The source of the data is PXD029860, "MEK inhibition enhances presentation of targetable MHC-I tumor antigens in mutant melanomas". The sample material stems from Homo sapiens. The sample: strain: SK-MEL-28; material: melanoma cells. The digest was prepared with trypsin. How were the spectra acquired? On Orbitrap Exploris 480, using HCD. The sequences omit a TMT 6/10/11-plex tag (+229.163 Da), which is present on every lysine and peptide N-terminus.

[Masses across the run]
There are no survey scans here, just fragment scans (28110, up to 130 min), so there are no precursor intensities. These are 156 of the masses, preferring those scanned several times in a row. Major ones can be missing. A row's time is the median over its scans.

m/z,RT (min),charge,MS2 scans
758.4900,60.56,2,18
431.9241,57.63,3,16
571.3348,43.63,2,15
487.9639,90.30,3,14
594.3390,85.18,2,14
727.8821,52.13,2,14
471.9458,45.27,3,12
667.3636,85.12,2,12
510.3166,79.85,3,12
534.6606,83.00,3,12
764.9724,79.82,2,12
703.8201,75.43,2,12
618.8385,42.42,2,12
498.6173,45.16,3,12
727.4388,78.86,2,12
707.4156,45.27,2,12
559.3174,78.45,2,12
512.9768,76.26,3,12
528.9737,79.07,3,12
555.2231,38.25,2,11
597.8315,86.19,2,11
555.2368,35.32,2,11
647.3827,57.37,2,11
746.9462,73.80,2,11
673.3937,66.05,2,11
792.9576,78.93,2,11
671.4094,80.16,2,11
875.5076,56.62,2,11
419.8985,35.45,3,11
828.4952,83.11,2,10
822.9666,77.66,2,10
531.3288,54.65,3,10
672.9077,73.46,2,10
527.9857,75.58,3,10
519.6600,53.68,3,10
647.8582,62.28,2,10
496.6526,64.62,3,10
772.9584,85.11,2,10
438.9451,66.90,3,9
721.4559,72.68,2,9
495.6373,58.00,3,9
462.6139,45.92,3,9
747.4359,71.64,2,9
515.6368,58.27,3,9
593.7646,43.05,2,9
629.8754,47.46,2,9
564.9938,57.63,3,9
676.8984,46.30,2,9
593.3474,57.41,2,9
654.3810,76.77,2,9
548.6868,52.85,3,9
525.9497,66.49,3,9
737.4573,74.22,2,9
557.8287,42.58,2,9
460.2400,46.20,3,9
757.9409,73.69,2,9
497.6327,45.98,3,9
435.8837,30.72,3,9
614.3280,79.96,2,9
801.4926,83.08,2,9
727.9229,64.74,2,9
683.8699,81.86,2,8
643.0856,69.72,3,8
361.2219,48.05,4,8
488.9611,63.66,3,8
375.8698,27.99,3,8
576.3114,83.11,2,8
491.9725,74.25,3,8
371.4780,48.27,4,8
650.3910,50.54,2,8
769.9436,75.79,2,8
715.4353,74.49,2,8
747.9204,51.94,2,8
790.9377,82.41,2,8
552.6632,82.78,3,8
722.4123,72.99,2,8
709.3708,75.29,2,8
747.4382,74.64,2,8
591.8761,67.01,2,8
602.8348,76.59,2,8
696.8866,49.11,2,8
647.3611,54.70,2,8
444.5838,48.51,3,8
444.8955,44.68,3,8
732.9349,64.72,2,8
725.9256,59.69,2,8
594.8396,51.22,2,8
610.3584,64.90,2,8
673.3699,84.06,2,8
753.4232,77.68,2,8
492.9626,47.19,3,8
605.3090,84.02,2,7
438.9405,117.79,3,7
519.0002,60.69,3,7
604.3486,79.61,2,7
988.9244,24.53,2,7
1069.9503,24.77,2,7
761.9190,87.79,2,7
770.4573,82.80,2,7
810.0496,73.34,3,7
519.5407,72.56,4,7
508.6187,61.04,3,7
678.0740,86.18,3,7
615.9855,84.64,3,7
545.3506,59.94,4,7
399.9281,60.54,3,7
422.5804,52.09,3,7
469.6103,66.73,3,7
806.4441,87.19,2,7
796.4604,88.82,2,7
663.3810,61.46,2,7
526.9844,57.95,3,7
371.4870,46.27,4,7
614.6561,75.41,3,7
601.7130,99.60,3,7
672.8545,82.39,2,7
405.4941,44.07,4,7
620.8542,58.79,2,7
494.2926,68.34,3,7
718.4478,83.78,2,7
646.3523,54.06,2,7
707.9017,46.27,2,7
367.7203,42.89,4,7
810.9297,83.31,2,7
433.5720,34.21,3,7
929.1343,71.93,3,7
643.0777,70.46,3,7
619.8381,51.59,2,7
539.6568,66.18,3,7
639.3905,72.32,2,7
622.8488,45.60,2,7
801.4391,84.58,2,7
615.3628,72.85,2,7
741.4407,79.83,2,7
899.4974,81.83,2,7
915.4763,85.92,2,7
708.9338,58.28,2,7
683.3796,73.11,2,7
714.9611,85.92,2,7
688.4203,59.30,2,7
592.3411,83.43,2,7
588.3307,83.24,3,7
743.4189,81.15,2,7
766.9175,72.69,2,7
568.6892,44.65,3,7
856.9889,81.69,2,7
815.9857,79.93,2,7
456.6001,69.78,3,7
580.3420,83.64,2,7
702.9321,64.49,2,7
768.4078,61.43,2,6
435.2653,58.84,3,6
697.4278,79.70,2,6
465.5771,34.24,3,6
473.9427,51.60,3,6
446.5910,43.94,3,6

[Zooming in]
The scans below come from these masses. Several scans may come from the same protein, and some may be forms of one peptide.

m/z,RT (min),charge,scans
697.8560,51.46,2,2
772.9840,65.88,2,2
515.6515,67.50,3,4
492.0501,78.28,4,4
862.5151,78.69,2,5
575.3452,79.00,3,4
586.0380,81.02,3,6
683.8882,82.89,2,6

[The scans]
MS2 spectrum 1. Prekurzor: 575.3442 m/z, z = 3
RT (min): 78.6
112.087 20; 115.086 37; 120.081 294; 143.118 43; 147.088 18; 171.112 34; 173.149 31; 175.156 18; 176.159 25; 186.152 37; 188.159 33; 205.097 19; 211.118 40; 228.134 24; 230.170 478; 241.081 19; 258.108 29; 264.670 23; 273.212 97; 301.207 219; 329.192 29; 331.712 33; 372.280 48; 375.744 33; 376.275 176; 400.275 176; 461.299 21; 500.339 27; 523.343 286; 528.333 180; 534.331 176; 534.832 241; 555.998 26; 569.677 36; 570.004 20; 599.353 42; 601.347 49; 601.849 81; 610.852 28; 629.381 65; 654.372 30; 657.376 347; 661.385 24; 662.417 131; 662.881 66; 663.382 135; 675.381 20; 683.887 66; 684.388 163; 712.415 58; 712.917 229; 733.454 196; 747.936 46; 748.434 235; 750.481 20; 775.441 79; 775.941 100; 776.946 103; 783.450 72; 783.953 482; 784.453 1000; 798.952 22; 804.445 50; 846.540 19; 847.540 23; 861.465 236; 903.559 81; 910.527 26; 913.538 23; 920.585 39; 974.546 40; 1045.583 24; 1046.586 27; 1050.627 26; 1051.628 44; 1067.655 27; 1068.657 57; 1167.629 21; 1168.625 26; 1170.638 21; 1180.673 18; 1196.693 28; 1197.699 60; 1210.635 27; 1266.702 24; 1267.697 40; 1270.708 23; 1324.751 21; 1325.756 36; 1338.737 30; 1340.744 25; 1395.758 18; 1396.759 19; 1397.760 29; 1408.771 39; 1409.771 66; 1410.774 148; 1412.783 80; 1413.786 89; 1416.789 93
Annotation: 376.275 y1, 523.343 y2, 750.481 y4, 375.744 y4²⁺, 920.585 y6, 1067.655 y7, 534.331 y7²⁺, 1196.693 y8, 1324.751 y9, 662.881 y9²⁺, 712.415 y10²⁺, 301.207 b1, 400.275 b2, 528.333 b3, 657.376 b4, 804.445 b5, 861.465 b6, 974.546 b7, 1045.583 b8, 601.347 b9²⁺, 662.417 y3-NH3, 331.712 y3-NH3²⁺, 733.454 y4-NH3, 846.540 y5-NH3, 903.559 y6-NH3, 1050.627 y7-NH3, 654.372 y9-NH3²⁺, 273.212 a1, 372.280 a2, 500.339 a3, 629.381 a4, 112.087 imm(R-NH3), 120.081 imm(F), 230.170 intact tag, 1046.586 b8 M+1
Match: AVQEFGLARFK
Certainty: 0.99
Source protein: PRELI domain-containing protein 1, mitochondrial (PRELID1, Q9Y255)

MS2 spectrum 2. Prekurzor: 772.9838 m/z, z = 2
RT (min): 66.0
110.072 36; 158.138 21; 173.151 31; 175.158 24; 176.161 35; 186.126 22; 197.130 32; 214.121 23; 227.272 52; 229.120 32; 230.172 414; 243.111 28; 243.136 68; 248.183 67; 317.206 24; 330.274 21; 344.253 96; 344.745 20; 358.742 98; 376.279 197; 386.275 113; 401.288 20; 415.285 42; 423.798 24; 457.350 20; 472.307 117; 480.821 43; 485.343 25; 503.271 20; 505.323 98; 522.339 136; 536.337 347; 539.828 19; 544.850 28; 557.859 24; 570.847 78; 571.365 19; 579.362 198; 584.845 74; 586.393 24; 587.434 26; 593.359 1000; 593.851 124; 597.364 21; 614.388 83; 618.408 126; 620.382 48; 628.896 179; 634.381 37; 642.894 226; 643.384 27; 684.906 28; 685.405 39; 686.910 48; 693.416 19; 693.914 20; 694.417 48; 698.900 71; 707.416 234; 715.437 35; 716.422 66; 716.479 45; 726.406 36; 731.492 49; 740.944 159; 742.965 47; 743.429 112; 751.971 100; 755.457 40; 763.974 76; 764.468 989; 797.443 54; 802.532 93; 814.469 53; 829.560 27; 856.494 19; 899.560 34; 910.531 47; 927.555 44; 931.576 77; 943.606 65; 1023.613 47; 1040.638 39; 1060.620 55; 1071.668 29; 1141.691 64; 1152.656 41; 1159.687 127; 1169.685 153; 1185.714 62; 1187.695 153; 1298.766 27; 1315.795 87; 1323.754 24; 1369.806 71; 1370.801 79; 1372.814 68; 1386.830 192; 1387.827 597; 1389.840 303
Annotation: 376.279 y1, 505.323 y2, 618.408 y3, 731.492 y4, 802.532 y5, 931.576 y6, 1060.620 y7, 1159.687 y8, 386.275 b1, 485.343 b2, 614.388 b3, 743.429 b4, 814.469 b5, 927.555 b6, 1040.638 b7, 1169.685 b8, 597.364 b3-NH3, 726.406 b4-NH3, 797.443 b5-NH3, 910.531 b6-NH3, 1023.613 b7-NH3, 1152.656 b8-NH3, 457.350 a2, 586.393 a3, 715.437 a4, 899.560 a6, 1141.691 a8, 763.974 p-H2O²⁺, 764.468 p-NH3²⁺, 230.172 intact tag
Match: RVEEAILEK
Certainty: 0.99
Source protein: Coiled-coil domain-containing protein 127 (CCDC127, Q96BQ5)

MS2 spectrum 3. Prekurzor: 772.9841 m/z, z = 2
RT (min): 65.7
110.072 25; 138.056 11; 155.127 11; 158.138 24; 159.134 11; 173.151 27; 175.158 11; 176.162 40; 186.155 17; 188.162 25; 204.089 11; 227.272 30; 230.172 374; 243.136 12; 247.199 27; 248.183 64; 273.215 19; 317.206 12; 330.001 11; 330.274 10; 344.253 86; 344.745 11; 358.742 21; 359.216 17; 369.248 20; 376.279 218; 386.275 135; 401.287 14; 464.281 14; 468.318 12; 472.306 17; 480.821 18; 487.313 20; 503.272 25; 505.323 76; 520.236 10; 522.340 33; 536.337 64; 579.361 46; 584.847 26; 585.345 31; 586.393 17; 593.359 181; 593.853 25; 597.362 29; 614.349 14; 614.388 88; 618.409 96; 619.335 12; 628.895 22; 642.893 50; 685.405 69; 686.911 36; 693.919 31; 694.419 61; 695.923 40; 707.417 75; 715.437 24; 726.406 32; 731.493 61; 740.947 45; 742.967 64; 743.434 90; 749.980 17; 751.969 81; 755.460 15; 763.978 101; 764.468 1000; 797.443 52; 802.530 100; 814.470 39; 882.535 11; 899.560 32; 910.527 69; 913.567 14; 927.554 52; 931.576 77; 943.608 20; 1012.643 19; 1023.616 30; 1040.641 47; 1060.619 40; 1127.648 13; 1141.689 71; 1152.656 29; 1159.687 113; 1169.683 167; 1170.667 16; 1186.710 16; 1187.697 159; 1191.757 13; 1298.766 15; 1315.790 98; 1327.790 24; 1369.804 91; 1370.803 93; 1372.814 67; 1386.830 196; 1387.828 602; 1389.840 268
Same precursor as scan 2 and at about the same time. The peaks in common include that scan's y1, y2, y3, y4, y5, y6, y7 and y8.
Annotation: 376.279 y1, 505.323 y2, 618.409 y3, 731.493 y4, 802.530 y5, 931.576 y6, 1060.619 y7, 1159.687 y8, 386.275 b1, 614.388 b3, 743.434 b4, 814.470 b5, 927.554 b6, 464.281 b6²⁺, 1040.641 b7, 1169.683 b8, 585.345 b8²⁺, 487.313 y2-H2O, 913.567 y6-H2O, 468.318 b2-NH3, 597.362 b3-NH3, 726.406 b4-NH3, 797.443 b5-NH3, 910.527 b6-NH3, 1023.616 b7-NH3, 1152.656 b8-NH3, 586.393 a3, 715.437 a4, 899.560 a6, 1012.643 a7, 1141.689 a8, 763.978 p-H2O²⁺, 764.468 p-NH3²⁺, 243.136 int(LE), 230.172 intact tag
Match: RVEEAILEK
Certainty: 0.99
Source protein: Coiled-coil domain-containing protein 127 (CCDC127, Q96BQ5)

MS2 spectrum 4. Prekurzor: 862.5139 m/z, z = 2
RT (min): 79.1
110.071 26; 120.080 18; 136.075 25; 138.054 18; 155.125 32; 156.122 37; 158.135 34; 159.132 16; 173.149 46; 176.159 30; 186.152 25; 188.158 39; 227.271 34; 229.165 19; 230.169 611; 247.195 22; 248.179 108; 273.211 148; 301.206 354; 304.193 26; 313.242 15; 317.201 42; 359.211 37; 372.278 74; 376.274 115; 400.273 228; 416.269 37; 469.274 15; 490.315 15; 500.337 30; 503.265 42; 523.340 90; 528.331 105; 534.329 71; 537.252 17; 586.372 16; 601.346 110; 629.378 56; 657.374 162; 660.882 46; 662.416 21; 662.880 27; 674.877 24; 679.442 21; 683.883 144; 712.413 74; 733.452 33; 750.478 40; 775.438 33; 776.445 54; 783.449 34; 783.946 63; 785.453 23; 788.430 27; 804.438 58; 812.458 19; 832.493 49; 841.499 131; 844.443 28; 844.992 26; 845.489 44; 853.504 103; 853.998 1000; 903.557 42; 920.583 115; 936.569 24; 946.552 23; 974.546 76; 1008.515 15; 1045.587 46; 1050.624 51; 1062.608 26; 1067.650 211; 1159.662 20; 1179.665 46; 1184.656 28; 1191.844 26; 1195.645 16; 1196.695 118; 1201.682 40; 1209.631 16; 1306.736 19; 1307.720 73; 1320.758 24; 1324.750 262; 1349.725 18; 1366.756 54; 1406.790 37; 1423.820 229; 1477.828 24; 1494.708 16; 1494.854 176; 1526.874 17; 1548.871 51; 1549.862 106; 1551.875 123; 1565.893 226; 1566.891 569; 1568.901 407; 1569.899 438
The same neutral mass as scan 1, in a different charge state. The peaks in common include scan 1's y4, y6, y7, y7²⁺, y8, y9, y9²⁺ and y10²⁺.
Annotation: 376.274 y1, 523.340 y2, 679.442 y3, 750.478 y4, 920.583 y6, 1067.650 y7, 534.329 y7²⁺, 1196.695 y8, 1324.750 y9, 662.880 y9²⁺, 1423.820 y10, 712.413 y10²⁺, 301.206 b1, 400.273 b2, 528.331 b3, 657.374 b4, 804.438 b5, 974.546 b7, 1045.587 b8, 1201.682 b9, 601.346 b9²⁺, 674.877 b10²⁺, 662.416 y3-NH3, 733.452 y4-NH3, 903.557 y6-NH3, 1050.624 y7-NH3, 1179.665 y8-NH3, 1306.736 y9-H2O, 1307.720 y9-NH3, 1406.790 y10-NH3, 844.443 b6-NH3, 1184.656 b9-NH3, 273.211 a1, 372.278 a2, 500.337 a3, 629.378 a4, 776.445 a5, 946.552 a7, 853.504 p-H2O²⁺, 853.998 p-NH3²⁺, 120.080 imm(F), 230.169 intact tag
Match: AVQEFGLARFK
Certainty: 0.99
Source protein: PRELI domain-containing protein 1, mitochondrial (PRELID1, Q9Y255)

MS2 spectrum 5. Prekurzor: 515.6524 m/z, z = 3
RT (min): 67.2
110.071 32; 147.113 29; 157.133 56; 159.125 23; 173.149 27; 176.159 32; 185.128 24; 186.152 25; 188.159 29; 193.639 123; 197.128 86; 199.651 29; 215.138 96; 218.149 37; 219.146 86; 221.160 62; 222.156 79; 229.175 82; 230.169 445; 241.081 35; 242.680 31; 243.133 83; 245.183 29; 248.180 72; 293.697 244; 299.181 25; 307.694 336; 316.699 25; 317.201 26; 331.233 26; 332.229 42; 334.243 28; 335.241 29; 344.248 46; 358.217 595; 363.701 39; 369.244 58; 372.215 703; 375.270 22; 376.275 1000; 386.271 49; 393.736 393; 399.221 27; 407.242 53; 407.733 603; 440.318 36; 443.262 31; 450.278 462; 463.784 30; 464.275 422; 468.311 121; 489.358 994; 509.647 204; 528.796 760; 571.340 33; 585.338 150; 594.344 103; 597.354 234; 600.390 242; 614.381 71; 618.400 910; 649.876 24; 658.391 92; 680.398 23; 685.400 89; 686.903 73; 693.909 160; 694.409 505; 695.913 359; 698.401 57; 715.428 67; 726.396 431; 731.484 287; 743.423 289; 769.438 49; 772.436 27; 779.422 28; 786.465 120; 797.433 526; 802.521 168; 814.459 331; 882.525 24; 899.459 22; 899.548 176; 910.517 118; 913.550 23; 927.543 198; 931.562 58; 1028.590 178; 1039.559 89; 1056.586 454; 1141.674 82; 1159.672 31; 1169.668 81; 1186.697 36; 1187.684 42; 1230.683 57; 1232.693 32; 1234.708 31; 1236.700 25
Annotation: 376.275 y1, 489.358 y2, 245.183 y2²⁺, 618.400 y3, 731.484 y4, 802.521 y5, 931.562 y6, 1159.672 y8, 386.271 b1, 193.639 b1²⁺, 614.381 b3, 307.694 b3²⁺, 743.423 b4, 372.215 b4²⁺, 814.459 b5, 407.733 b5²⁺, 927.543 b6, 464.275 b6²⁺, 1056.586 b7, 528.796 b7²⁺, 1169.668 b8, 585.338 b8²⁺, 600.390 y3-H2O, 913.550 y6-H2O, 571.340 y8-H2O²⁺, 468.311 b2-NH3, 597.354 b3-NH3, 299.181 b3-NH3²⁺, 726.396 b4-NH3, 363.701 b4-NH3²⁺, 797.433 b5-NH3, 399.221 b5-NH3²⁺, 910.517 b6-NH3, 1039.559 b7-NH3, 715.428 a4, 786.465 a5, 899.548 a6, 1028.590 a7, 1141.674 a8, 509.647 p-H2O³⁺, 157.133 int(AI-CO), 185.128 int(AI), 215.138 int(IE-CO), 243.133 int(IE), 230.169 intact tag
Match: RVEEAIELK
Certainty: 0.75

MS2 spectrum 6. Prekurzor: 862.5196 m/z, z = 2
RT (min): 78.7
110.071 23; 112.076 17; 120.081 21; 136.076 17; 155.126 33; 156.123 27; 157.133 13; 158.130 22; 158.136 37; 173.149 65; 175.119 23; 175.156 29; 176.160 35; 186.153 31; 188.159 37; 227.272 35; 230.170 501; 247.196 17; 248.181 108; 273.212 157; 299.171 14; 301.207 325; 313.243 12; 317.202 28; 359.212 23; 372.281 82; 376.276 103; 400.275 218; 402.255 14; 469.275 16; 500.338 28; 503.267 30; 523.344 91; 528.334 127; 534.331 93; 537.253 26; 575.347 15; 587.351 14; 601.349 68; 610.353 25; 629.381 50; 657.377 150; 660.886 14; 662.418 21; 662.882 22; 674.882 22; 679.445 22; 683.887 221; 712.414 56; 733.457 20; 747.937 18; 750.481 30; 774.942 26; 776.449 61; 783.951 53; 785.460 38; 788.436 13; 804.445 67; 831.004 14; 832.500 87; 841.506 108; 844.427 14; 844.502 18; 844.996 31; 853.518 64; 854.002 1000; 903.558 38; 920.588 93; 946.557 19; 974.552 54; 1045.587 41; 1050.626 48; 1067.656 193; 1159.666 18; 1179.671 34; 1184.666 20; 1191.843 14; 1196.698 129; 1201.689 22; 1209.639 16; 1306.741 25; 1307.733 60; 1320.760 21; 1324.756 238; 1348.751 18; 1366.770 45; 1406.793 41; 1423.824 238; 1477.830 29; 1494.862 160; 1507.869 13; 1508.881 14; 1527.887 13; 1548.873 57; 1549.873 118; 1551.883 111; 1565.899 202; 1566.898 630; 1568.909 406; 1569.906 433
The same precursor as scan 4 and at about the same time. The peaks in common include scan 4's y6, y7, y7²⁺, y8, y9, y9²⁺, y10 and y10²⁺.
Annotation: 376.276 y1, 523.344 y2, 679.445 y3, 750.481 y4, 920.588 y6, 1067.656 y7, 534.331 y7²⁺, 1196.698 y8, 1324.756 y9, 662.882 y9²⁺, 1423.824 y10, 712.414 y10²⁺, 301.207 b1, 400.275 b2, 528.334 b3, 657.377 b4, 804.445 b5, 974.552 b7, 1045.587 b8, 1201.689 b9, 601.349 b9²⁺, 1348.751 b10, 674.882 b10²⁺, 662.418 y3-NH3, 733.457 y4-NH3, 903.558 y6-NH3, 1050.626 y7-NH3, 1179.671 y8-NH3, 1306.741 y9-H2O, 1307.733 y9-NH3, 1406.793 y10-NH3, 1184.666 b9-NH3, 273.212 a1, 372.281 a2, 500.338 a3, 629.381 a4, 776.449 a5, 946.557 a7, 1320.760 a10, 853.518 p-H2O²⁺, 854.002 p-NH3²⁺, 120.081 imm(F), 230.170 intact tag
Match: AVQEFGLARFK
Certainty: 0.99
Source protein: PRELI domain-containing protein 1, mitochondrial (PRELID1, Q9Y255)

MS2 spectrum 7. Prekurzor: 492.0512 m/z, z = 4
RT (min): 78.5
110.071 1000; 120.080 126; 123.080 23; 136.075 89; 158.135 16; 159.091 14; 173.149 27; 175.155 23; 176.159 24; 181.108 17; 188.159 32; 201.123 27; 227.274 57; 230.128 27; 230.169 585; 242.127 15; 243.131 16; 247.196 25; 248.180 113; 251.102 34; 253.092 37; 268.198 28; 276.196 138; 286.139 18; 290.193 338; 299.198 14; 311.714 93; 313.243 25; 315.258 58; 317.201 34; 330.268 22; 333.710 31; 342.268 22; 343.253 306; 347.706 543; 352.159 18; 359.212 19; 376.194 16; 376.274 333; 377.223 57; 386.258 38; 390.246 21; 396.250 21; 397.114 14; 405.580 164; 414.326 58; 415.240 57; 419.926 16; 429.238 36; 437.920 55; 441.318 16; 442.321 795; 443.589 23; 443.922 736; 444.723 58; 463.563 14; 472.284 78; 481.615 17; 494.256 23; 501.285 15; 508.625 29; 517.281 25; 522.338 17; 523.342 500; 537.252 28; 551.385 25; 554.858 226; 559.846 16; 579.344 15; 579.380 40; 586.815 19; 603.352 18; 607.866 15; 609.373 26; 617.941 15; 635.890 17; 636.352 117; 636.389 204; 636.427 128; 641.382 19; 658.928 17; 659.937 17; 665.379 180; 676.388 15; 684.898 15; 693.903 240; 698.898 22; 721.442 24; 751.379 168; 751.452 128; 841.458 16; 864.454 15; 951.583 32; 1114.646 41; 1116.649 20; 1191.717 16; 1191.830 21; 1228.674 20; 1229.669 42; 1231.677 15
Annotation: 376.274 y1, 523.342 y2, 636.427 y3, 751.452 y4, 554.858 y5²⁺, 636.389 y6²⁺, 693.903 y7²⁺, 508.625 y8³⁺, 343.253 b1, 442.321 b2, 579.380 b3, 290.193 b3²⁺, 347.706 b4²⁺, 429.238 b5²⁺, 607.866 b6²⁺, 405.580 b6³⁺, 665.379 b7²⁺, 443.922 b7³⁺, 481.615 b8³⁺, 684.898 y7-H2O²⁺, 676.388 b4-H2O, 315.258 a1, 414.326 a2, 551.385 a3, 253.092 int(HD), 352.159 int(VHD), 636.352 int(DYK), 751.379 int(DYKD), 110.071 imm(H), 120.080 imm(F), 136.075 imm(Y), 230.169 intact tag
Match: IVHDYKDIFK
Certainty: 0.99
Source protein: Histone acetyltransferase p300 (EP300, Q09472)

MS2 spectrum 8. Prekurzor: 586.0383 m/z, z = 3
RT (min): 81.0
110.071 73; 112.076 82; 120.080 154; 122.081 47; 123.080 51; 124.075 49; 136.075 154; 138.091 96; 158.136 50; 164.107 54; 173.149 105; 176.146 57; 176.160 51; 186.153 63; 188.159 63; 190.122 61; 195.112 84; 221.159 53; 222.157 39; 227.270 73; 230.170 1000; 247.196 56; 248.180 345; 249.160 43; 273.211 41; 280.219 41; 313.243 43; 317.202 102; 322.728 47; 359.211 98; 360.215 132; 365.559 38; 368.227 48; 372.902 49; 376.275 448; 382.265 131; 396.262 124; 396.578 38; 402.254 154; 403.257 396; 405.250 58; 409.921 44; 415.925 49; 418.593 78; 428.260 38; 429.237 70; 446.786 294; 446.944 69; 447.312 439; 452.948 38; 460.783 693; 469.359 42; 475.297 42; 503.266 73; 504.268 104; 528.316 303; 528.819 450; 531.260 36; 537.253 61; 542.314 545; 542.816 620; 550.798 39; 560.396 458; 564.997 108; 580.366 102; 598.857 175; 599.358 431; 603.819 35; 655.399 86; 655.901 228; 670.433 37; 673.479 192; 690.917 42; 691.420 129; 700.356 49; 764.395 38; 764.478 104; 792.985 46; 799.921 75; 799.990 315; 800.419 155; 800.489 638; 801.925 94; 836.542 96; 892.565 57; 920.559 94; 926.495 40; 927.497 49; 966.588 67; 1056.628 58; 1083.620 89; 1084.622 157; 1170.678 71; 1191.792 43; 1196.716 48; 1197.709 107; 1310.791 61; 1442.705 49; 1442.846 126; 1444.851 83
Annotation: 376.275 y1, 447.312 y2, 560.396 y3, 673.479 y4, 836.542 y5, 322.728 b2²⁺, 396.262 b3²⁺, 920.559 b4, 460.783 b4²⁺, 1083.620 b5, 542.314 b5²⁺, 1196.716 b6, 598.857 b6²⁺, 655.399 b7²⁺, 690.917 b8²⁺, 892.565 a4, 580.366 p-NH3³⁺, 120.080 imm(F), 136.075 imm(Y), 230.170 intact tag, 542.816 b5²⁺ M+1
Match: KGFEYILAK
Certainty: 0.99
Source protein: PRELI domain-containing protein 1, mitochondrial (PRELID1, Q9Y255)

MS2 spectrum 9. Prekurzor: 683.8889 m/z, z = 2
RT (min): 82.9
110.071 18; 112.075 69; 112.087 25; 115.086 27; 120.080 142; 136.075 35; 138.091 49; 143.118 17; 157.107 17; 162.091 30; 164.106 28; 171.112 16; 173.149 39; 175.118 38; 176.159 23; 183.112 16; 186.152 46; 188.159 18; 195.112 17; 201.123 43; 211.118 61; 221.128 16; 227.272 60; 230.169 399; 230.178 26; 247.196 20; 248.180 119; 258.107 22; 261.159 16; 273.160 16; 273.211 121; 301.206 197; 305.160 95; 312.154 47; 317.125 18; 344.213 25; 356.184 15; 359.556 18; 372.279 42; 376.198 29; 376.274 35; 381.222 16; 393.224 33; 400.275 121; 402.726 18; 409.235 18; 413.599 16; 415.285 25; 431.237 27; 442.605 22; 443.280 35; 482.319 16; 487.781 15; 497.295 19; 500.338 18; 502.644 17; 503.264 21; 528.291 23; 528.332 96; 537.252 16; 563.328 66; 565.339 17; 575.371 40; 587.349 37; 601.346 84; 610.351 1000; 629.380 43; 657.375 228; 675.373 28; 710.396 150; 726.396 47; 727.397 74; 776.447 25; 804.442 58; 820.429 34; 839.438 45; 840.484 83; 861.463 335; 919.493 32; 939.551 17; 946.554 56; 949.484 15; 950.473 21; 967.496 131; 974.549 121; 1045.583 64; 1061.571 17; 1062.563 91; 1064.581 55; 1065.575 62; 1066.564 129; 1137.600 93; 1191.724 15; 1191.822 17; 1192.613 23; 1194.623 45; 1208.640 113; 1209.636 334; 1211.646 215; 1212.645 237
Compared with scan 1, this peptide measures about 357.25 Da lighter. The peaks in common include that scan's b2, b3, b4, b5, b6, b7, b8 and b9²⁺. Shifted by that mass: scan 1's y4 to 393.224 (y3 here), y6 to 563.328 (y5 here), y7 to 710.396 (y6 here), y8 to 839.438 (y7 here), y9 to 967.496 (y8 here).
Annotation: 393.224 y3, 563.328 y5, 710.396 y6, 839.438 y7, 967.496 y8, 1066.564 y9, 301.206 b1, 400.275 b2, 528.332 b3, 657.375 b4, 804.442 b5, 861.463 b6, 974.549 b7, 1045.583 b8, 601.346 b9²⁺, 305.160 y2-NH3, 376.198 y3-NH3, 949.484 y8-H2O, 950.473 y8-NH3, 273.211 a1, 372.279 a2, 500.338 a3, 629.380 a4, 776.447 a5, 946.554 a7, 675.373 p-NH3²⁺, 112.087 imm(R-NH3), 120.080 imm(F), 230.169 intact tag
Match: AVQEFGLARF
Certainty: 0.99
Source protein: PRELI domain-containing protein 1, mitochondrial (PRELID1, Q9Y255)

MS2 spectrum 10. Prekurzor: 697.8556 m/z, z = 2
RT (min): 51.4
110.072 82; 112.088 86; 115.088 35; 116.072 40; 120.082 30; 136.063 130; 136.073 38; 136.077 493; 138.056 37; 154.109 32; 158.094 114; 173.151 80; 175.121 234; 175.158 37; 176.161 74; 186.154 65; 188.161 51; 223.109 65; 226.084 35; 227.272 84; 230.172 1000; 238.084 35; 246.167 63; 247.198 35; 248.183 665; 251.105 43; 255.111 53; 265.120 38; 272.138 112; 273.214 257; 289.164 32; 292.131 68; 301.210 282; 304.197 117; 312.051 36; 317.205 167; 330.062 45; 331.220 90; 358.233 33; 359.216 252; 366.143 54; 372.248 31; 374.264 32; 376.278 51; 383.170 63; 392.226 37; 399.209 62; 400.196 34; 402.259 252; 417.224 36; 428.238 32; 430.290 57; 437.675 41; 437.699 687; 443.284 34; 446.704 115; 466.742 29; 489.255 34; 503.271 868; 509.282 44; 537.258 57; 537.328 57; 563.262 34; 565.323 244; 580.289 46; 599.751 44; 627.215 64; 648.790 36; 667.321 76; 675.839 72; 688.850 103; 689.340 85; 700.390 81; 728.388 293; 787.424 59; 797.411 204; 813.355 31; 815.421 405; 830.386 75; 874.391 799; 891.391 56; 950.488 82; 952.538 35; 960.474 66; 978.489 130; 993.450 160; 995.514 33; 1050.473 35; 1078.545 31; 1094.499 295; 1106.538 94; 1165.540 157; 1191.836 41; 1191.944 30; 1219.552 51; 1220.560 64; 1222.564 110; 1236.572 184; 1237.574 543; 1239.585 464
Annotation: 175.121 y1, 289.164 y2, 417.224 y3, 580.289 y4, 667.321 y5, 830.386 y6, 993.450 y7, 1094.499 y8, 301.210 b1, 402.259 b2, 565.323 b3, 728.388 b4, 815.421 b5, 978.489 b6, 1106.538 b7, 158.094 y1-NH3, 272.138 y2-NH3, 400.196 y3-NH3, 563.262 y4-NH3, 813.355 y6-NH3, 797.411 b5-H2O, 960.474 b6-H2O, 273.214 a1, 374.264 a2, 537.328 a3, 700.390 a4, 787.424 a5, 950.488 a6, 1078.545 a7, 688.850 p-H2O²⁺, 689.340 p-NH3²⁺, 112.088 imm(R-NH3), 136.077 imm(Y), 230.172 intact tag
Match: ATYYSYQNR
Certainty: 0.99
Source protein: Histone acetyltransferase p300 (EP300, Q09472)

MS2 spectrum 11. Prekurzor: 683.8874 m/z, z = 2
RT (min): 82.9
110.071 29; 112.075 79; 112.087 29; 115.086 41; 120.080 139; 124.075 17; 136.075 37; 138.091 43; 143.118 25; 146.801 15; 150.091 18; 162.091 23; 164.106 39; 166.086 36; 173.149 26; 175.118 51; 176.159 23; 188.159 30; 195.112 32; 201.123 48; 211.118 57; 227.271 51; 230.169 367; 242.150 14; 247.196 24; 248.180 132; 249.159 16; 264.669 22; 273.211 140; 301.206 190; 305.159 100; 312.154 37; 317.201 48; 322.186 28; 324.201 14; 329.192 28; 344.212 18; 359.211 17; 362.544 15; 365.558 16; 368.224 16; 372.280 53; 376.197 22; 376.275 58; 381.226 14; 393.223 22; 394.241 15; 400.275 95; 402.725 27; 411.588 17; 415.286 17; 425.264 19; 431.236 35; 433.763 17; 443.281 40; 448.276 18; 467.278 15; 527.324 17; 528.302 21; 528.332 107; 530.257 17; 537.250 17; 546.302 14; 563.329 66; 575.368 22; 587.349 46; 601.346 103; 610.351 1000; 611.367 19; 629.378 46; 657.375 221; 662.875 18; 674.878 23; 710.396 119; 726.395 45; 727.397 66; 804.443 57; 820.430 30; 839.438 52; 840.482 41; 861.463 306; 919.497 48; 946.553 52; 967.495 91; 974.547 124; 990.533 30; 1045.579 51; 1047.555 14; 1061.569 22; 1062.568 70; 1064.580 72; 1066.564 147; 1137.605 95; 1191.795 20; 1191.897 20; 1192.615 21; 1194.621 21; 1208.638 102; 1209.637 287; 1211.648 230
Same precursor as scan 9 and at about the same time. The peaks in common include that scan's b8, b9²⁺, y3, y5, y6, y7, y8 and y9.
Annotation: 166.086 y1, 322.186 y2, 393.223 y3, 563.329 y5, 710.396 y6, 839.438 y7, 967.495 y8, 1066.564 y9, 301.206 b1, 400.275 b2, 528.332 b3, 657.375 b4, 804.443 b5, 861.463 b6, 974.547 b7, 1045.579 b8, 601.346 b9²⁺, 305.159 y2-NH3, 376.197 y3-NH3, 546.302 y5-NH3, 273.211 a1, 372.280 a2, 629.378 a4, 946.553 a7, 674.878 p-H2O²⁺, 242.150 int(GLA), 112.087 imm(R-NH3), 120.080 imm(F), 230.169 intact tag
Match: AVQEFGLARF
Certainty: 0.99
Source protein: PRELI domain-containing protein 1, mitochondrial (PRELID1, Q9Y255)

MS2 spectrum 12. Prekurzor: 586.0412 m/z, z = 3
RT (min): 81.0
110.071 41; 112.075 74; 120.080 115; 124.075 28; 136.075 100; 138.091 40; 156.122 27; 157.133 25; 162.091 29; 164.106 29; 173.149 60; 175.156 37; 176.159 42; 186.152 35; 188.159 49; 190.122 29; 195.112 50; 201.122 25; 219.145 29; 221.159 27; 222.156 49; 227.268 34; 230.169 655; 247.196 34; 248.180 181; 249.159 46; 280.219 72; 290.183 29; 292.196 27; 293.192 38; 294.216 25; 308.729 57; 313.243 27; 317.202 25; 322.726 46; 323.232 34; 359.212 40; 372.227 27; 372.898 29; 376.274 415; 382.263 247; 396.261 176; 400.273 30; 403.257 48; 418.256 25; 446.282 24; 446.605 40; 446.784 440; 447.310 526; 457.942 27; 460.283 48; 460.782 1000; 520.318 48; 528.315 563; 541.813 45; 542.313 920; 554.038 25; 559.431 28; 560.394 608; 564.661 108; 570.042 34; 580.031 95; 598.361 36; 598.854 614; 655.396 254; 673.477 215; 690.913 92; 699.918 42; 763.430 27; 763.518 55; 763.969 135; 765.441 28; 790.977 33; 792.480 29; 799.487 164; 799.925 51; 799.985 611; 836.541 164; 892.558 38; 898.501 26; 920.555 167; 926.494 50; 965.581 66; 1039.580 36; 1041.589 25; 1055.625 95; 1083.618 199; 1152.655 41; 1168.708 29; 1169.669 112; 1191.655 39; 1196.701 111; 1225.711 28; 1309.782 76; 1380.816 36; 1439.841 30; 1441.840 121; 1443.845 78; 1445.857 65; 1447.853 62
Same precursor as scan 8 and at about the same time. The peaks in common include that scan's b6²⁺, b7²⁺, b8²⁺, y1, y2, y3, y4 and y5.
Annotation: 376.274 y1, 447.310 y2, 560.394 y3, 673.477 y4, 836.541 y5, 965.581 y6, 1169.669 y8, 294.216 b1²⁺, 322.726 b2²⁺, 396.261 b3²⁺, 920.555 b4, 460.782 b4²⁺, 1083.618 b5, 542.313 b5²⁺, 1196.701 b6, 598.854 b6²⁺, 1309.782 b7, 655.396 b7²⁺, 1380.816 b8, 690.913 b8²⁺, 559.431 a1, 763.518 a3, 892.558 a4, 1055.625 a5, 1168.708 a6, 580.031 p-H2O³⁺, 120.080 imm(F), 136.075 imm(Y), 230.169 intact tag
Match: KGFEYILAK
Certainty: 0.99
Source protein: PRELI domain-containing protein 1, mitochondrial (PRELID1, Q9Y255)

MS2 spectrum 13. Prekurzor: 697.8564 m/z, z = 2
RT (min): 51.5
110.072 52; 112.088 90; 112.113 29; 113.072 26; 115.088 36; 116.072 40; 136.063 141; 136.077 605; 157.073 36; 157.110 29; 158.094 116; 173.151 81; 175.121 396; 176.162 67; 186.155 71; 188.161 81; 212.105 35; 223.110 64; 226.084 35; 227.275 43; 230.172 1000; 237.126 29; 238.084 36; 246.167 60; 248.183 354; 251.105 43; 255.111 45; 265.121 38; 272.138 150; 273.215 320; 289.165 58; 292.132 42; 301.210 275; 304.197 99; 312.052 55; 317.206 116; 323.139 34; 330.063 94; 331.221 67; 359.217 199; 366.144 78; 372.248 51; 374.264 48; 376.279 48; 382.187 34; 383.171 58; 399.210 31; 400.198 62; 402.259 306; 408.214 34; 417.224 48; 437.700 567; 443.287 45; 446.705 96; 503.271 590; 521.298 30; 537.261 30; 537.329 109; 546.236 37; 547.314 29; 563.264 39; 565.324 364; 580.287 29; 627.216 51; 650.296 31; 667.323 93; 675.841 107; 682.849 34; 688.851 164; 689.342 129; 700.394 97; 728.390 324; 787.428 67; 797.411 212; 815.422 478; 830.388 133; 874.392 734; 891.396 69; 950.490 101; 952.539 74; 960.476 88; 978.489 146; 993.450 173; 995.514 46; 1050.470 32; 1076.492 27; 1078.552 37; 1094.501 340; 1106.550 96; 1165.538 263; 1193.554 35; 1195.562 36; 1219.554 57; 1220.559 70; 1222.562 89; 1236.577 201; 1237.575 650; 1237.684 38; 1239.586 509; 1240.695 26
Same precursor as scan 10 and at about the same time. Shared peaks include scan 10's y1, y2, y3, y4, y5, y6, y7 and y8.
Annotation: 175.121 y1, 289.165 y2, 417.224 y3, 580.287 y4, 667.323 y5, 830.388 y6, 993.450 y7, 1094.501 y8, 301.210 b1, 402.259 b2, 565.324 b3, 728.390 b4, 815.422 b5, 978.489 b6, 1106.550 b7, 157.110 y1-H2O, 158.094 y1-NH3, 272.138 y2-NH3, 400.198 y3-NH3, 563.264 y4-NH3, 650.296 y5-NH3, 1076.492 y8-H2O, 547.314 b3-H2O, 797.411 b5-H2O, 960.476 b6-H2O, 273.215 a1, 374.264 a2, 537.329 a3, 700.394 a4, 787.428 a5, 950.490 a6, 1078.552 a7, 688.851 p-H2O²⁺, 689.342 p-NH3²⁺, 112.088 imm(R-NH3), 136.077 imm(Y), 230.172 intact tag
Match: ATYYSYQNR
Certainty: 0.99
Source protein: Histone acetyltransferase p300 (EP300, Q09472)

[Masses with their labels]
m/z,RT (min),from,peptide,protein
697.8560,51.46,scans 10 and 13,ATYYSYQNR,EP300
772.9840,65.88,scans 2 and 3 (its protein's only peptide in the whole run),RVEEAILEK,CCDC127 (rests on one peptide)
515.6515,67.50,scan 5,RVEEAIELK (uncertain),-
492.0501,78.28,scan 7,IVHDYKDIFK,EP300
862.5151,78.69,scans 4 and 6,AVQEFGLARFK,PRELID1
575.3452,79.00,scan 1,AVQEFGLARFK,PRELID1
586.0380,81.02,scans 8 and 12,KGFEYILAK,PRELID1
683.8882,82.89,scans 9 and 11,AVQEFGLARF,PRELID1

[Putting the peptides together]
- Scans 1, 4, 6, 8, 9, 11 and 12: 3 peptides of PRELI domain-containing protein 1, mitochondrial (PRELID1, Q9Y255). These scans cover residues 142-152 and 160-168 of its 219 residues.
- Scans 7, 10 and 13: 2 peptides of Histone acetyltransferase p300 (EP300, Q09472). These scans cover residues 1189-1197 and 1479-1488 of its 2414 residues.